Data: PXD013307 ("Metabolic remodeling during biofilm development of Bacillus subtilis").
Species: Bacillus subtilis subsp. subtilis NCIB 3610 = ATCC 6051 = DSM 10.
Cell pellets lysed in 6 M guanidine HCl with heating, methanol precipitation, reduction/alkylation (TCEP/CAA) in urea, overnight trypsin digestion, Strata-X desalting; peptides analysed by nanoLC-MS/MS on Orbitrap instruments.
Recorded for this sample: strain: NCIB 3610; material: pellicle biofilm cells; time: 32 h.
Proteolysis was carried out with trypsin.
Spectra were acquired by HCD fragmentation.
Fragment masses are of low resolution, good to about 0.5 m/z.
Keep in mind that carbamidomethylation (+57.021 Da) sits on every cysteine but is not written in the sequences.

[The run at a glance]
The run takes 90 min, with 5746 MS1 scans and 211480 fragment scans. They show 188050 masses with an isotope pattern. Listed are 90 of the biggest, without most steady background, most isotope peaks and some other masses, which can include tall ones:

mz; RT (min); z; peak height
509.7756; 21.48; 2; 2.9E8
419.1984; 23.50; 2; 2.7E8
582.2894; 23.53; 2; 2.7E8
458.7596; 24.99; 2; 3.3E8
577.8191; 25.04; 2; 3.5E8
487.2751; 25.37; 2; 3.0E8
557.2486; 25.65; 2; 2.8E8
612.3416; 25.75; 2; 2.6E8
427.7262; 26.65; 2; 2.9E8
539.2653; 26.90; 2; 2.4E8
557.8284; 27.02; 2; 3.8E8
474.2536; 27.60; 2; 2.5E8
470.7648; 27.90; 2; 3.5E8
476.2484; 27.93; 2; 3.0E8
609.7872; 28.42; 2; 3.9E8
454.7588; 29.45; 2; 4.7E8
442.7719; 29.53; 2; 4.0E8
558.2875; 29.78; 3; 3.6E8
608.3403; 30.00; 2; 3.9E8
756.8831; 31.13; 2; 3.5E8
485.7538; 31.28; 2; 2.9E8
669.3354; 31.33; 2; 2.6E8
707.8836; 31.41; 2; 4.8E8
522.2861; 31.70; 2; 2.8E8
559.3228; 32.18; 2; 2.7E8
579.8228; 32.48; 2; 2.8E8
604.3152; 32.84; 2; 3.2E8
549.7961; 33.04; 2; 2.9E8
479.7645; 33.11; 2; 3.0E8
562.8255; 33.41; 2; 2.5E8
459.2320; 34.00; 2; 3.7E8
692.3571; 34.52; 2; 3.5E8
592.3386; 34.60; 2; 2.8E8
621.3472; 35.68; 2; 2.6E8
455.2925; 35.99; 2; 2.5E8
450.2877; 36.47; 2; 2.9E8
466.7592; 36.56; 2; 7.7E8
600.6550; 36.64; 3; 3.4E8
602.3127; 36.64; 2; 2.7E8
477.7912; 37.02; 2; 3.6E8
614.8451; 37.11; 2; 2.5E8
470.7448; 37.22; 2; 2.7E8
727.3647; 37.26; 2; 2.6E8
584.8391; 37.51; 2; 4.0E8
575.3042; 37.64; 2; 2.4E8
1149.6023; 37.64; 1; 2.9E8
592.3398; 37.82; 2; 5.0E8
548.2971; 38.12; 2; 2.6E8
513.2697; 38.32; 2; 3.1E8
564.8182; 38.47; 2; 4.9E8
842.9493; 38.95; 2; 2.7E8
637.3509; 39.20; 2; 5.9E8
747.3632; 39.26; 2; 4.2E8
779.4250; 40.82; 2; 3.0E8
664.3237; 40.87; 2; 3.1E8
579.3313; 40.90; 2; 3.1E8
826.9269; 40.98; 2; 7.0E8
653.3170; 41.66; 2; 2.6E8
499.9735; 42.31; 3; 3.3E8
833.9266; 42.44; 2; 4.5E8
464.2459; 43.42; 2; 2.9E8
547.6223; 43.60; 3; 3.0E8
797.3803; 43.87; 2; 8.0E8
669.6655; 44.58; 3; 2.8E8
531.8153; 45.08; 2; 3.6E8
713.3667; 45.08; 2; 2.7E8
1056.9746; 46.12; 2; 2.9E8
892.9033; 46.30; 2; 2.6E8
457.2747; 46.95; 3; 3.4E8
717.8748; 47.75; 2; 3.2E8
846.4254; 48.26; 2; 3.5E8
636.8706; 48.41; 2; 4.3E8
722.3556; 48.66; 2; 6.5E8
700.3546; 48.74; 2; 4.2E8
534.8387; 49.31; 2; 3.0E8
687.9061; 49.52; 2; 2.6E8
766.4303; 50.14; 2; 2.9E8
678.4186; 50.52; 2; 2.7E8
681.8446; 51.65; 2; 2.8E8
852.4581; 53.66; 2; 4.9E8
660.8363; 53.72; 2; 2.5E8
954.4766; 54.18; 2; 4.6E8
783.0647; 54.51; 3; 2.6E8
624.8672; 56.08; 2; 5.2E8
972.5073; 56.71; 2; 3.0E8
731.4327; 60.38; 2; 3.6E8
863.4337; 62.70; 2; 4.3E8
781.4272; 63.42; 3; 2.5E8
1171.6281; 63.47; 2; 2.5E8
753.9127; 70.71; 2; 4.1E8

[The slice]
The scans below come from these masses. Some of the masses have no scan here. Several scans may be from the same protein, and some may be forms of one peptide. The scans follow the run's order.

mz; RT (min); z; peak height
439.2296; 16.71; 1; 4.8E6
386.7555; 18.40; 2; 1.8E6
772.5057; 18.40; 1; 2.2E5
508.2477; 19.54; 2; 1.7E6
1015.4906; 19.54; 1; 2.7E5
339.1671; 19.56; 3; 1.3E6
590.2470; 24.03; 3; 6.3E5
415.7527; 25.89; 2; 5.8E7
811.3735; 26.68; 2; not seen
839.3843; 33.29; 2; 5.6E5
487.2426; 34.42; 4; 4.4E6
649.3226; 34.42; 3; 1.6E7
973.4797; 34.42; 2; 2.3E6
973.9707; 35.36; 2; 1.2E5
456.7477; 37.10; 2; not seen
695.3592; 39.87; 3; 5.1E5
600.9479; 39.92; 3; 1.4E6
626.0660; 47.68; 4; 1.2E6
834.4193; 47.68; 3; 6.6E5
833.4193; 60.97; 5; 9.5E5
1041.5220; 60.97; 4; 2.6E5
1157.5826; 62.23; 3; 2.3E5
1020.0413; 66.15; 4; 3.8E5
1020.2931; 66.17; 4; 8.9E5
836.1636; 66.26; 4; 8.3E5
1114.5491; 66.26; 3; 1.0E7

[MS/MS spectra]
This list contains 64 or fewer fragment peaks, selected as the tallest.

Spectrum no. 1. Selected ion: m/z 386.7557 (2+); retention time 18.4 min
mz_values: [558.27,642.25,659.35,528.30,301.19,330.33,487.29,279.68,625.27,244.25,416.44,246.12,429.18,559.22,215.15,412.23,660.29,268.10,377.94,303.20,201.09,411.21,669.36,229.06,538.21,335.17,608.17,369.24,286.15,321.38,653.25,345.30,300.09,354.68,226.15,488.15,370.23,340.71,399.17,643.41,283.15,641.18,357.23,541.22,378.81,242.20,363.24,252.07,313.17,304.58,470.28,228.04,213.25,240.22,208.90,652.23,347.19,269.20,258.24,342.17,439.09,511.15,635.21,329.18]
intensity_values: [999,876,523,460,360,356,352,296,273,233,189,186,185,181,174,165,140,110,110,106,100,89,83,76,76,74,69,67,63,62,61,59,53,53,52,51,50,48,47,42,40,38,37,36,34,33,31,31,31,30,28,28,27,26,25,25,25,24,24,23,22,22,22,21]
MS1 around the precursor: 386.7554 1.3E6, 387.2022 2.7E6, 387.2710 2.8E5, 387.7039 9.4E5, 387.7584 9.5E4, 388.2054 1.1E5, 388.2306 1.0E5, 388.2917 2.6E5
Shortlist:
#1 LTAAIKR (prob. 99%)
Source protein: Small ribosomal subunit protein bS18 (rpsR, P21475)
Matched peaks:
  215.15 b2
  244.25 y4++
  258.24 a3
  268.10 b3-H2O
  279.68 y5++
  303.20 y2
  330.33 y6++
  357.23 b4
  377.94 precursor-H2O++
  487.29 y4
  488.15 y4 iso1
  558.27 y5
  559.22 y5 iso1
  659.35 y6
  660.29 y6 iso1

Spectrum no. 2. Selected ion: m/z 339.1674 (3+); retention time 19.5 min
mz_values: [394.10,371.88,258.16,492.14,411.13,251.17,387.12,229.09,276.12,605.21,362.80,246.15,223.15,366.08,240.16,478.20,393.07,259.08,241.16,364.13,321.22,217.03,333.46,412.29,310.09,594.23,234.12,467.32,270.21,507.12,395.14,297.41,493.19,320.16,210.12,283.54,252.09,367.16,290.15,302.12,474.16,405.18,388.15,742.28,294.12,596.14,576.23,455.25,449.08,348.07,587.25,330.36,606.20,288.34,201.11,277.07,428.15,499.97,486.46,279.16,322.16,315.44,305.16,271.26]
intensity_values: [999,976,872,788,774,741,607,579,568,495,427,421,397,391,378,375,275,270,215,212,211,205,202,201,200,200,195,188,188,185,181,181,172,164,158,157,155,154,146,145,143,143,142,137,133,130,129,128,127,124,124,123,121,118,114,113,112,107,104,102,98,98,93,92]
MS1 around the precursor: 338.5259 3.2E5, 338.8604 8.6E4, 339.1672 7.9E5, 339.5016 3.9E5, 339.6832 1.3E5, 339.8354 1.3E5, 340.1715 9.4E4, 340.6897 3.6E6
Shortlist:
#1 CIHLSEEK (prob. 99%)
Source protein: Phosphoenolpyruvate carboxykinase (ATP) (pckA, P54418)
Matched peaks:
  246.15 a2
  276.12 y2
  371.88 y6++
  393.07 b3-H2O
  405.18 y3
  411.13 b3
  412.29 b3 iso1
  428.15 y7++
  492.14 y4
  493.19 y4 iso1
  605.21 y5
  606.20 y5 iso1
  742.28 y6

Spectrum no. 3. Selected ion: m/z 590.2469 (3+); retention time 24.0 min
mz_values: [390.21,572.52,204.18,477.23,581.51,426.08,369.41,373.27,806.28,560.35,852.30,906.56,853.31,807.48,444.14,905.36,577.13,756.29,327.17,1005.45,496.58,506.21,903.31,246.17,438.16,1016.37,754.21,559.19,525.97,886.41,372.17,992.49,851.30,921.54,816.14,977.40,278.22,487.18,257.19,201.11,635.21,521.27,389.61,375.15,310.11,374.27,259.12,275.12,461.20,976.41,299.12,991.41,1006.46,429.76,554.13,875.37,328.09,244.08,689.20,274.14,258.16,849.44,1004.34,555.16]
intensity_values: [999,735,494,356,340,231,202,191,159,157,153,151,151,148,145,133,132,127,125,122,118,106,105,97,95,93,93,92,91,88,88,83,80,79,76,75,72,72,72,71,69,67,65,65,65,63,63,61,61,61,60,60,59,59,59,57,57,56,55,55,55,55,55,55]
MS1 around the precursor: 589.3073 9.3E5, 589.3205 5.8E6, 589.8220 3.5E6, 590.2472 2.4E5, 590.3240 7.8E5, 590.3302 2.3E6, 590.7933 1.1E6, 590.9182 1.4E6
Shortlist: unidentified

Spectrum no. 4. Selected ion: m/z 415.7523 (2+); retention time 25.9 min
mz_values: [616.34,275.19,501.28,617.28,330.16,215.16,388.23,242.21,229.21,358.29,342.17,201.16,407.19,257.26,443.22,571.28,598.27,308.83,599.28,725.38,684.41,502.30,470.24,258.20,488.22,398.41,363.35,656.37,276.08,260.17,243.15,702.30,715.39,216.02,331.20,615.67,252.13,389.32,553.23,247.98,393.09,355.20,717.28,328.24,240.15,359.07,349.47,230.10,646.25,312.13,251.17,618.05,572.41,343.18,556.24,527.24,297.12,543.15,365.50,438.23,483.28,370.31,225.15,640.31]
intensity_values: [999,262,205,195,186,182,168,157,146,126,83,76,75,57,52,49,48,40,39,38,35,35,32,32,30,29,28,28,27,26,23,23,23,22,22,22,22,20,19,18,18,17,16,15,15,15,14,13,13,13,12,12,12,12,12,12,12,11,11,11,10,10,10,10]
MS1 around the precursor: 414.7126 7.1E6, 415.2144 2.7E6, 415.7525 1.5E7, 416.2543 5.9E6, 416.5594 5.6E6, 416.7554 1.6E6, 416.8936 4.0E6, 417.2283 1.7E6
Shortlist:
#1 DVDLLKK (prob. 95%)
Source protein: Small ribosomal subunit protein bS18 (rpsR, P21475)
Matched peaks:
  215.16 b2
  257.26 y2-H2O
  275.19 y2
  308.83 y5++
  330.16 b3
  358.29 y6++
  388.23 y3
  389.32 y3 iso1
  443.22 b4
  501.28 y4
  502.30 y4 iso1
  616.34 y5
  617.28 y5 iso1
  656.37 a6
  684.41 b6
  715.39 y6

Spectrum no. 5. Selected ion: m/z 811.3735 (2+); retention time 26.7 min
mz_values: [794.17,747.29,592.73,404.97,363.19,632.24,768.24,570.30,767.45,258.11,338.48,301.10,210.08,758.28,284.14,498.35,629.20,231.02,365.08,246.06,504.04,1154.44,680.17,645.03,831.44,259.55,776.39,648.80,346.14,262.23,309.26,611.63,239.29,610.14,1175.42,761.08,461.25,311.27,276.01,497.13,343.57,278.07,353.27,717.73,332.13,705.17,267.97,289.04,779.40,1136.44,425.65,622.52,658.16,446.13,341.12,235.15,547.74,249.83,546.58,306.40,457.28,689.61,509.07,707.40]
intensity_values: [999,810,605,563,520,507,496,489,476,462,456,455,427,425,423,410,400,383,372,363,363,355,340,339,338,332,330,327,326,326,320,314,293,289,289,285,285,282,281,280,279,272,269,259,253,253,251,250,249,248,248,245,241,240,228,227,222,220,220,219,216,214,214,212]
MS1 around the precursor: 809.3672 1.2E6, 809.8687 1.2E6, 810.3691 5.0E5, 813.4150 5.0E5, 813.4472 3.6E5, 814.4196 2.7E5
Shortlist: unassigned

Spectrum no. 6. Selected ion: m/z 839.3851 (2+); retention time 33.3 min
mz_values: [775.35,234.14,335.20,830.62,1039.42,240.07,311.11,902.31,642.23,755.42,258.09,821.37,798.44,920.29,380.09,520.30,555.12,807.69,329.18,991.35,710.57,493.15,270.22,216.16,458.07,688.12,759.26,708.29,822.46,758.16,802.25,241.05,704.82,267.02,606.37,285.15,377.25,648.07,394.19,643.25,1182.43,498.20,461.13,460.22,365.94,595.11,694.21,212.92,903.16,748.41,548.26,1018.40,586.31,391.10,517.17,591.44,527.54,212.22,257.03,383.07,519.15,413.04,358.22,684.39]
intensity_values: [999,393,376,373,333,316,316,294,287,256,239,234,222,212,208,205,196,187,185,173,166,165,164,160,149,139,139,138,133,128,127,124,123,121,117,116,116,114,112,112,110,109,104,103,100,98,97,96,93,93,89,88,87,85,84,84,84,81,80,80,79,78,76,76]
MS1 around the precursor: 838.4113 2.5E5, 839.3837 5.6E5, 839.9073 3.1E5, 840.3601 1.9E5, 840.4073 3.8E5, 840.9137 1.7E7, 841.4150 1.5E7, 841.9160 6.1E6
Shortlist:
#1 EQAM[Oxidation]YHFLSGYTSK (prob. 99%)
Source protein: Phosphoenolpyruvate carboxykinase (ATP) (pckA, P54418)
Matched peaks:
  216.16 y2-H2O
  234.14 y2
  240.07 b2-H2O
  258.09 b2
  311.11 b3-H2O
  329.18 b3
  335.20 y3
  458.07 b4-H2O
  498.20 y4
  519.15 b8++
  520.30 y9++
  555.12 y5
  642.23 y6
  643.25 y6 iso1
  748.41 a6
  755.42 y7
  758.16 b6-H2O
  759.26 b6-NH3
  775.35 y13++
  830.62 precursor-H2O++
  902.31 y8
  903.16 y8 iso1
  1018.40 b8-H2O
  1039.42 y9

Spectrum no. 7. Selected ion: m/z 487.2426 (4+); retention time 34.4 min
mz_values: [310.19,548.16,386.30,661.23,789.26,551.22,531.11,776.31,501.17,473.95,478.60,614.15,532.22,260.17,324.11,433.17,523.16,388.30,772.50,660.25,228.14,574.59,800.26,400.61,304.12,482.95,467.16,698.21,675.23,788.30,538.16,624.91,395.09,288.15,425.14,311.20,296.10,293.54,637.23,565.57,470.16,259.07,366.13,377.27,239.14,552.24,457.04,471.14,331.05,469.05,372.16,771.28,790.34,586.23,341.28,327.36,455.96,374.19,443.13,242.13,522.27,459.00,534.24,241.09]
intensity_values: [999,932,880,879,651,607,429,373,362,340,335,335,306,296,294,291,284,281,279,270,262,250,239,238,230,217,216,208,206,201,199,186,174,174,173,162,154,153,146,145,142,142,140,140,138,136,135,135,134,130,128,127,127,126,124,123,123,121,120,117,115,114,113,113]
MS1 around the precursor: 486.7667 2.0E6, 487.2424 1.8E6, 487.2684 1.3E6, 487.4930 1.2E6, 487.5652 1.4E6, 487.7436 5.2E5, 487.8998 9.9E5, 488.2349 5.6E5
Shortlist:
#1 KVCYFTSNGITHIDYK (prob. 99%)
Source protein: Small ribosomal subunit protein bS18 (rpsR, P21475)
Matched peaks:
  228.14 b2
  310.19 y2
  425.14 y3
  473.95 y8++
  501.17 b8++
  531.11 y9++
  534.24 b4-NH3
  538.16 y4
  551.22 b4
  552.24 b4 iso1
  624.91 y11++
  675.23 y5
  698.21 b5 or y12++
  776.31 y6

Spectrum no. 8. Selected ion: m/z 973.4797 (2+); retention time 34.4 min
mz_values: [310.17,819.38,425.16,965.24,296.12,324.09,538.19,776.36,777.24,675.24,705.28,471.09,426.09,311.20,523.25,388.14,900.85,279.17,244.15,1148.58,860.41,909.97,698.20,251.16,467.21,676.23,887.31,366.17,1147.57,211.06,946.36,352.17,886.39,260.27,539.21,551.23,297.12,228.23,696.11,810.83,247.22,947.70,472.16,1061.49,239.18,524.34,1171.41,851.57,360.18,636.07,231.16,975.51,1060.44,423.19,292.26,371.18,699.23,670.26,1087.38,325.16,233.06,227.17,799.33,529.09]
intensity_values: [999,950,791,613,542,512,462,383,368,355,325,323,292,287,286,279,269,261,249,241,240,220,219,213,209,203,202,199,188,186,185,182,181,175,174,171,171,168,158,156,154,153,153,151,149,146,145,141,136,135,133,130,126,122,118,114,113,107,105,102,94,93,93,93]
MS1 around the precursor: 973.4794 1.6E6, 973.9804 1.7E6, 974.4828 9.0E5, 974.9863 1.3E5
Same neutral mass as scan 7, at another charge and at about the same time. The peaks in common include scan 7's b2, b4, y2, y3, y4, y5 and y6.
Shortlist:
#1 KVCYFTSNGITHIDYK (prob. 99%)
Source protein: Small ribosomal subunit protein bS18 (rpsR, P21475)
Matched peaks:
  211.06 b2-NH3
  228.23 b2
  310.17 y2
  360.18 a3
  371.18 b3-NH3
  388.14 b3
  425.16 y3
  426.09 y3 iso1
  523.25 a4
  538.19 y4
  539.21 y4 iso1
  551.23 b4
  670.26 a5
  675.24 y5
  676.23 y5 iso1
  698.20 b5
  699.23 b5 iso1
  705.28 b12++
  776.36 y6
  799.33 b6
  819.38 b14++
  886.39 b7
  946.36 y8
  965.24 precursor-NH3++
  1060.44 y9
  1147.57 y10

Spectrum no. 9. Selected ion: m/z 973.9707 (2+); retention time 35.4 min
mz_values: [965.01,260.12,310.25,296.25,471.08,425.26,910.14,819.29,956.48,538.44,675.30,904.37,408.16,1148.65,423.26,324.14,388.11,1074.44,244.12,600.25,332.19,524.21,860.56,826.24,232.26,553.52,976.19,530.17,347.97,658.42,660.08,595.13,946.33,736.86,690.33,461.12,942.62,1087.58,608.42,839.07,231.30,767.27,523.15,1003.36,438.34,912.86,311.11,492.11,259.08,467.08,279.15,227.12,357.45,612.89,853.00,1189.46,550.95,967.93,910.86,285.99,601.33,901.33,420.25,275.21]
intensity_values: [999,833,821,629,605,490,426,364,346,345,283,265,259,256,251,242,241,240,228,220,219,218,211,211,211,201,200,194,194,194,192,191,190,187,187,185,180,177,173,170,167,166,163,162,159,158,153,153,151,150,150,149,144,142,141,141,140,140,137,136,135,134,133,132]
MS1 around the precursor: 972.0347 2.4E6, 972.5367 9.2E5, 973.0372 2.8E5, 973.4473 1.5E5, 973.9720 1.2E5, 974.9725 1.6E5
Against scan 8, the neutral mass is about 0.98 Da heavier. Shared peaks include that scan's b3, y2, y3, y4 and y5.
Shortlist:
#1 KVCYFTSN[Deamidated]GITHIDYK (prob. 95%)
Source protein: Small ribosomal subunit protein bS18 (rpsR, P21475)
Matched peaks:
  310.25 y2
  388.11 b3
  408.16 y3-NH3
  425.26 y3
  538.44 y4
  658.42 y5-NH3
  675.30 y5
  860.56 y14++
  910.14 y15++
  965.01 precursor-H2O++
  1148.65 y10

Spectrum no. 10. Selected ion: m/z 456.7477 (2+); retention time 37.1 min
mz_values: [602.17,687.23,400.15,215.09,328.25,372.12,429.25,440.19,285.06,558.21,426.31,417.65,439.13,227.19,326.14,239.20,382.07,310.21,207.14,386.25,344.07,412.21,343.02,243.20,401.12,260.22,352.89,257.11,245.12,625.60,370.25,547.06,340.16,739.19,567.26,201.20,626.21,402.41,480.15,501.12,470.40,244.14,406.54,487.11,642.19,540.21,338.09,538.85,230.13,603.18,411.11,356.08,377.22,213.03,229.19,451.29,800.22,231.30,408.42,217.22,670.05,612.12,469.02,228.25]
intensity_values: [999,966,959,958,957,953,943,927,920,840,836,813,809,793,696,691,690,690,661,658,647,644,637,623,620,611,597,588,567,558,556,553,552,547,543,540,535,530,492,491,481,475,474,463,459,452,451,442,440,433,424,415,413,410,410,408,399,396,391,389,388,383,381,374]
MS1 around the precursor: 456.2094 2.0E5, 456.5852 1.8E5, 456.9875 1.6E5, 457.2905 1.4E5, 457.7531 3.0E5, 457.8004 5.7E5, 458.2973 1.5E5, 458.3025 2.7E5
Shortlist: no peptide assigned

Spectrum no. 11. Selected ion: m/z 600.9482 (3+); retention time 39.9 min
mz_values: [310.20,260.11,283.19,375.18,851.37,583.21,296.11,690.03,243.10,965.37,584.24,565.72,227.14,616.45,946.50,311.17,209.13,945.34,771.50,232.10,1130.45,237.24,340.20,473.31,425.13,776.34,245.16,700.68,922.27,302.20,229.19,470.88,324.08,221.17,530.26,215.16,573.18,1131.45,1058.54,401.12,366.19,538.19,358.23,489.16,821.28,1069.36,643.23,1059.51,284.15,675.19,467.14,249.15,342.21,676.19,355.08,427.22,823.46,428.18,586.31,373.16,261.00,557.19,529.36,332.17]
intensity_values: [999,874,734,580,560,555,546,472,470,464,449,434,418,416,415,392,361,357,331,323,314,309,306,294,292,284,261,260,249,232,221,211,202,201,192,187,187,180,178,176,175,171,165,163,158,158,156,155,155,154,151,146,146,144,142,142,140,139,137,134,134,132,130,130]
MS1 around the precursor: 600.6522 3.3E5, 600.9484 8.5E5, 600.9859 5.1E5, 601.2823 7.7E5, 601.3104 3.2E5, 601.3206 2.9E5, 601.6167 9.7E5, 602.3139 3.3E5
Relative to scan 7, the neutral mass is about 145.12 Da lighter. Recurring here: scan 7's y2, y3, y4 and y6.
Shortlist:
#1 VCYFTSN[Ammonia-loss]GITHIDYK (prob. 75%)
Source protein: Small ribosomal subunit protein bS18 (rpsR, P21475), if the peptide is right
Matched peaks:
  232.10 a2
  260.11 b2
  310.20 y2
  425.13 y3
  538.19 y4
  565.72 y10++
  616.45 y11++
  690.03 y12++
  771.50 y13++
  776.34 y6
  851.37 y14++
  946.50 y8
  1130.45 y10
  1131.45 y10 iso1

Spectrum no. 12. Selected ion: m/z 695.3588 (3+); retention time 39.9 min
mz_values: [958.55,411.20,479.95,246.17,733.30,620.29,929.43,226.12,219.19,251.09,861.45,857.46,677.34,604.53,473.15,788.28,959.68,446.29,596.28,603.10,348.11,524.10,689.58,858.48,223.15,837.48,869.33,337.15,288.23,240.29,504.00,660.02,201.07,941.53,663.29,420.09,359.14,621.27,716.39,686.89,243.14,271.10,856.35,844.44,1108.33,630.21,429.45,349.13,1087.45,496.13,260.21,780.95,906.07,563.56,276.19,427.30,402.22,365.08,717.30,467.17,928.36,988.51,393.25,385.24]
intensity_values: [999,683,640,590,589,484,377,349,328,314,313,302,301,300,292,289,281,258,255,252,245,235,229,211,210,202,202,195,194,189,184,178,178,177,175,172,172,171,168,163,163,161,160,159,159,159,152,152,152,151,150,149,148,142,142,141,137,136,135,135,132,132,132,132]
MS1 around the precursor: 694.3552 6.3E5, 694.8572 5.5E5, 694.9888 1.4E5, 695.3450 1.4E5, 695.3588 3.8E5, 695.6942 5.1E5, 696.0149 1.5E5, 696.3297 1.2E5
Shortlist:
#1 CIHLSEEKEPQIFNAIR (prob. 99%)
Source protein: Phosphoenolpyruvate carboxykinase (ATP) (pckA, P54418)
Matched peaks:
  246.17 a2
  271.10 y2-NH3
  288.23 y2
  359.14 y3
  411.20 b3
  473.15 y4
  479.95 y8++
  524.10 b4
  563.56 b9++
  604.53 y15+++
  620.29 y5
  621.27 y5 iso1
  689.58 precursor-H2O+++
  716.39 y6-NH3
  733.30 y6
  780.95 y13++
  837.48 y14++
  844.44 y7-NH3
  861.45 y7
  869.33 b7
  906.07 y15++
  958.55 y8
  959.68 y8 iso1
  1087.45 y9

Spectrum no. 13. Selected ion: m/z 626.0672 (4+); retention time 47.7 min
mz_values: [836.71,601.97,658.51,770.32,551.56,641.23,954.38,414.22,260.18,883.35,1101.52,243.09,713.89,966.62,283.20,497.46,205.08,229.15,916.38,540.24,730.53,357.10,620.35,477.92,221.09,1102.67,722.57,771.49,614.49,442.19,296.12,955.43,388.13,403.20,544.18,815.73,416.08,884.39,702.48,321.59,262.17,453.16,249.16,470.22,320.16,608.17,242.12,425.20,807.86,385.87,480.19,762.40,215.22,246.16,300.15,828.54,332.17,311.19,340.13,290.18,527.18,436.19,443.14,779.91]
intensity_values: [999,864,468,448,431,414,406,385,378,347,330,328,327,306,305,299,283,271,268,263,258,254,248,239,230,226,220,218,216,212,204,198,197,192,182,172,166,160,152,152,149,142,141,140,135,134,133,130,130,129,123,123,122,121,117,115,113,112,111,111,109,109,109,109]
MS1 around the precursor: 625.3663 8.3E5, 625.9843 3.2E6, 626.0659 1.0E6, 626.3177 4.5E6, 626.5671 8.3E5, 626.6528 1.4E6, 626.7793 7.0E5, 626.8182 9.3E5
Shortlist:
#1 VCYFTSNGITHIDYKDVDLLK (prob. 99%)
Source protein: Small ribosomal subunit protein bS18 (rpsR, P21475)
Matched peaks:
  242.12 b2-H2O or y2-H2O
  260.18 y2 or b2
  470.22 y4-H2O
  497.46 y8++
  544.18 y14+++
  641.23 b11++
  702.48 y6
  730.53 y12++
  815.73 y14++
  836.71 b14++
  916.38 y16++
  966.62 y17++

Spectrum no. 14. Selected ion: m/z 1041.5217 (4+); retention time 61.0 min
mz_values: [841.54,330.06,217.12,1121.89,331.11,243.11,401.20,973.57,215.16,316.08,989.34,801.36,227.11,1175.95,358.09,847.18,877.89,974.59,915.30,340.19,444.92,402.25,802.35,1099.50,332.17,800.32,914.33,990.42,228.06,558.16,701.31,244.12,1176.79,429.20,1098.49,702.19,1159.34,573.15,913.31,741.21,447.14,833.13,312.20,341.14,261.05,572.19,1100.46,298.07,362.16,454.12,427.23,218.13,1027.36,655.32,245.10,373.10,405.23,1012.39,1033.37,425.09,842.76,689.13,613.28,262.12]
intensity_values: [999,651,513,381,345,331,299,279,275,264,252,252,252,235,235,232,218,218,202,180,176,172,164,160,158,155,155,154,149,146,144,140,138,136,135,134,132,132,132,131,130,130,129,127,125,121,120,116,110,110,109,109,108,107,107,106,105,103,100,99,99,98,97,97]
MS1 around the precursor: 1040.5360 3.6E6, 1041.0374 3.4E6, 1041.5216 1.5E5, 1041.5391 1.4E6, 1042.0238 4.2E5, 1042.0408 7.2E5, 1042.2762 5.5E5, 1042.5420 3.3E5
Shortlist:
#1 LEDAEMITDDIFGLHIPAHVPGVPDHILQPENTWTNK (prob. 90%)
Source protein: Phosphoenolpyruvate carboxykinase (ATP) (pckA, P54418)
Matched peaks:
  215.16 a2 or b4++
  243.11 b2
  261.05 y2
  330.06 a3
  340.19 b3-H2O
  358.09 b3
  362.16 y3
  429.20 b4
  558.16 b5
  689.13 b6
  973.57 y17++ or y26+++
  989.34 y8
  990.42 y8 iso1
  1099.50 y9-H2O
  1100.46 y9-H2O iso1
  1175.95 y21++

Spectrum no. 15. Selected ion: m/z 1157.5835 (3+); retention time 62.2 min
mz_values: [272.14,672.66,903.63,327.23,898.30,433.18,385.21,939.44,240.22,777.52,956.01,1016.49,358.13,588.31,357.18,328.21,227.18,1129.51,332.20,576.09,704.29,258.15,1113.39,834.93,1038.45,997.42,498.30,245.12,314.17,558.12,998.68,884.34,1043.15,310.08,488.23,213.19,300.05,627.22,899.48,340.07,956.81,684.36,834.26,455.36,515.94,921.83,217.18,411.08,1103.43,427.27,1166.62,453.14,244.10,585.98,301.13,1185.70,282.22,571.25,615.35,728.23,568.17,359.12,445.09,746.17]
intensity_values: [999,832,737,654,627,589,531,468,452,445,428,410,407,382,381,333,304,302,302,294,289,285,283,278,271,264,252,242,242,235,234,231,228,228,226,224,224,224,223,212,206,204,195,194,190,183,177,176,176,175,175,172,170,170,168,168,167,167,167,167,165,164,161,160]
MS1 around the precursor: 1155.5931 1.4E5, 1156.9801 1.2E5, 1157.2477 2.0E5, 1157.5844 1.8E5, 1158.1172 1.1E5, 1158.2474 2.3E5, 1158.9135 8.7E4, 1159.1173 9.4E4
Shortlist:
#1 GVTSPETTFSTCFGSPFLPLPAHVYAEMLGKK picked at isotope +1 (prob. 90%)
Source protein: Phosphoenolpyruvate carboxykinase (ATP) (pckA, P54418)
Matched peaks:
  258.15 b3
  314.17 y3-H2O
  332.20 y3
  427.27 y4-H2O
  445.09 y4
  571.25 b6
  576.09 y5
  588.31 y10++
  777.52 y14++
  939.44 y8
  956.01 y17++
  1038.45 y9

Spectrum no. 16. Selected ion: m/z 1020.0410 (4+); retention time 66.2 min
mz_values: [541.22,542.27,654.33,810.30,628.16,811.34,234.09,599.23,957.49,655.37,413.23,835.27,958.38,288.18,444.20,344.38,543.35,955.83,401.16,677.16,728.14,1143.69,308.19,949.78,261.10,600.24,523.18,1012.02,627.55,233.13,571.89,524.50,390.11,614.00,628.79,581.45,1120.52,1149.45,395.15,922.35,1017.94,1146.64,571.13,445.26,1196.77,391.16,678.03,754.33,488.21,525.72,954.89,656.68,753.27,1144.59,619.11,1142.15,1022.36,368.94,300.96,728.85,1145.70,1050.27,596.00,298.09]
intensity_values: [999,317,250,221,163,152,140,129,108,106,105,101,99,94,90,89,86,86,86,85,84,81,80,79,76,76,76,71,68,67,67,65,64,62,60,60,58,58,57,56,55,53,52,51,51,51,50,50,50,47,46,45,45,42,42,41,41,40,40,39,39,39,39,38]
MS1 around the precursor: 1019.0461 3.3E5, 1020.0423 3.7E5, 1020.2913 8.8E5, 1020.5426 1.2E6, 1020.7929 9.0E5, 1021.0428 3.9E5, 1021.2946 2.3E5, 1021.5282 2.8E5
Shortlist:
#1 AAYPIHM[Oxidation]INNIVTPSMAGHPSAIVFLTADAFGVLPPISK (prob. 85%)
Source protein: Phosphoenolpyruvate carboxykinase (ATP) (pckA, P54418)
Matched peaks:
  234.09 y2
  401.16 b7++
  444.20 y4
  488.21 a5
  523.18 y5-H2O
  541.22 y5
  542.27 y5 iso1
  628.16 b11++
  654.33 y6
  655.37 y6 iso1
  677.16 b12++
  728.14 b13++
  810.30 y8
  957.49 y9
  1017.94 b19++
  1143.69 y11
  1144.59 y11 iso1

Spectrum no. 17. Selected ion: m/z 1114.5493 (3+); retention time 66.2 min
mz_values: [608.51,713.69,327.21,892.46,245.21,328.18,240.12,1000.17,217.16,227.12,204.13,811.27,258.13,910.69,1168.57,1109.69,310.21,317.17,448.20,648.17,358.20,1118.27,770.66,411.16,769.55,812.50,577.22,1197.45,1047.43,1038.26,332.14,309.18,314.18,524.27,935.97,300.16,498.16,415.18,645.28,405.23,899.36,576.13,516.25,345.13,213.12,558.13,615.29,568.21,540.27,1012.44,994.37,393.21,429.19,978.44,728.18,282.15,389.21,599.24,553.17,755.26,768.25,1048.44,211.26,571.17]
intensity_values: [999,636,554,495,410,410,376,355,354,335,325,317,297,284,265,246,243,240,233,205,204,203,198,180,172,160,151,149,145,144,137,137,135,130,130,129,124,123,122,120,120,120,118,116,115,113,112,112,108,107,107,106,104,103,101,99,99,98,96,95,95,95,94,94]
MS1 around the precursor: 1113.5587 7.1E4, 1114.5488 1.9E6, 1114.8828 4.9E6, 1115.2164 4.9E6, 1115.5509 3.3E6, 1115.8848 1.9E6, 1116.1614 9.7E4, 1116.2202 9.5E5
Shortlist:
#1 GVTSPETTFSTCFGSPFLPLPAHVYAEMLGK (prob. 99%)
Source protein: Phosphoenolpyruvate carboxykinase (ATP) (pckA, P54418)
Matched peaks:
  204.13 y2
  240.12 b3-H2O
  258.13 b3
  300.16 y3-NH3
  317.17 y3
  327.21 b4-H2O
  345.13 b4
  448.20 y4
  524.27 y9++
  553.17 b6-H2O
  571.17 b6
  577.22 y5
  608.51 y11++
  648.17 y6
  713.69 y13++
  755.26 b8-H2O
  811.27 y7
  935.97 y17++
  1000.17 y27+++
  1047.43 y9
  1048.44 y9 iso1
  1168.57 y21++

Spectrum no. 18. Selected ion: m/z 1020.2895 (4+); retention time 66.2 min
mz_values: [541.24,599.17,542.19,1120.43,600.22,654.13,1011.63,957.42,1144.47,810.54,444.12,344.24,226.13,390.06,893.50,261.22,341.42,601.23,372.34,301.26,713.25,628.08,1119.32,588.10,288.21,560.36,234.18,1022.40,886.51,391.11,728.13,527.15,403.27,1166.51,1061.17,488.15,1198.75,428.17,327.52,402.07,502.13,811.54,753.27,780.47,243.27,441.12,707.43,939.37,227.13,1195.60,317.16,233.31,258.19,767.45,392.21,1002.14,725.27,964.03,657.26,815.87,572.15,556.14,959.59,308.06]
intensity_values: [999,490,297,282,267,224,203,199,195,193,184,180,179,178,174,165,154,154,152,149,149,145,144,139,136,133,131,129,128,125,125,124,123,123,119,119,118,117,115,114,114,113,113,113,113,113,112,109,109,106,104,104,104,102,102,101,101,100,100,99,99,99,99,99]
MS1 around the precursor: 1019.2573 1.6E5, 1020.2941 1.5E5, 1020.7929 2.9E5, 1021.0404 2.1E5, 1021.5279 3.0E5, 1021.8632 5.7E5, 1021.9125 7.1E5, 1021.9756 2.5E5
Shortlist:
#1 AAYPIHM[Oxidation]IDNIVTPSMAGHPSAIVFLTADAFGVLPPISK (prob. 65%)
#2 AAYPIHMIDNIVTPSM[Oxidation]AGHPSAIVFLTADAFGVLPPISK (prob. 20%)
Source protein: Phosphoenolpyruvate carboxykinase (ATP) (pckA, P54418) (or a close relative)
Matched peaks (top candidate):
  444.12 y4
  488.15 a5
  541.24 y5
  542.19 y5 iso1
  572.15 y11++ or b10++
  753.27 y7
  957.42 y9
  1119.32 y22++

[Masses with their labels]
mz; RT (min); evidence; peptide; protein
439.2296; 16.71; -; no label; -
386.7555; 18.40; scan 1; LTAAIKR; rpsR
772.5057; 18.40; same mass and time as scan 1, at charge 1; LTAAIKR; rpsR
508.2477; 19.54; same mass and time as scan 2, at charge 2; CIHLSEEK; pckA
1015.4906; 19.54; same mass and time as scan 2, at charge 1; CIHLSEEK; pckA
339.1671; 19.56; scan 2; CIHLSEEK; pckA
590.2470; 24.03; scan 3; no label; -
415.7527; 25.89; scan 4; DVDLLKK; rpsR
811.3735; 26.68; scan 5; no label; -
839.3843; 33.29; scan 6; EQAM[Oxidation]YHFLSGYTSK; pckA
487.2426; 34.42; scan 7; KVCYFTSNGITHIDYK; rpsR
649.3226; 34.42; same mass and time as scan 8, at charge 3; KVCYFTSNGITHIDYK; rpsR
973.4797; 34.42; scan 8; KVCYFTSNGITHIDYK; rpsR
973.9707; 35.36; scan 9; KVCYFTSN[Deamidated]GITHIDYK; rpsR
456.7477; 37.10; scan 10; no label; -
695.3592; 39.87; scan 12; CIHLSEEKEPQIFNAIR; pckA
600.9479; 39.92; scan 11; VCYFTSN[Ammonia-loss]GITHIDYK (uncertain); rpsR, if the peptide is right
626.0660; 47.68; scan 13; VCYFTSNGITHIDYKDVDLLK; rpsR
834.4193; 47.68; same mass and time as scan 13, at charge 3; VCYFTSNGITHIDYKDVDLLK; rpsR
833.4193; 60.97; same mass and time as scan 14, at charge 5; LEDAEMITDDIFGLHIPAHVPGVPDHILQPENTWTNK; pckA
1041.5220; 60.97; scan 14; LEDAEMITDDIFGLHIPAHVPGVPDHILQPENTWTNK; pckA
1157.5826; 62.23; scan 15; GVTSPETTFSTCFGSPFLPLPAHVYAEMLGKK picked at isotope +1; pckA
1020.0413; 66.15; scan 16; AAYPIHM[Oxidation]INNIVTPSMAGHPSAIVFLTADAFGVLPPISK; pckA
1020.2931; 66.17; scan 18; AAYPIHM[Oxidation]IDNIVTPSMAGHPSAIVFLTADAFGVLPPISK (site uncertain); pckA (or a close relative)
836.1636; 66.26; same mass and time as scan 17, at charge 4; GVTSPETTFSTCFGSPFLPLPAHVYAEMLGK; pckA
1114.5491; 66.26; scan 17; GVTSPETTFSTCFGSPFLPLPAHVYAEMLGK; pckA

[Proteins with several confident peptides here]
- Scans 1, 4, 7, 8, 9 and 13: 4 peptides of Small ribosomal subunit protein bS18 (rpsR, P21475). These scans cover residues 14-36 and 60-66 of its 79 residues. Scan 11 may belong here too.
- Scans 2, 6, 12, 14, 15, 16, 17 and 18: 8 peptides of Phosphoenolpyruvate carboxykinase (ATP) (pckA, P54418). These scans cover residues 274-290, 320-358, 362-375, 382-413 and 456-492 of its 527 residues. 1 of the peptides could also come from a close relative.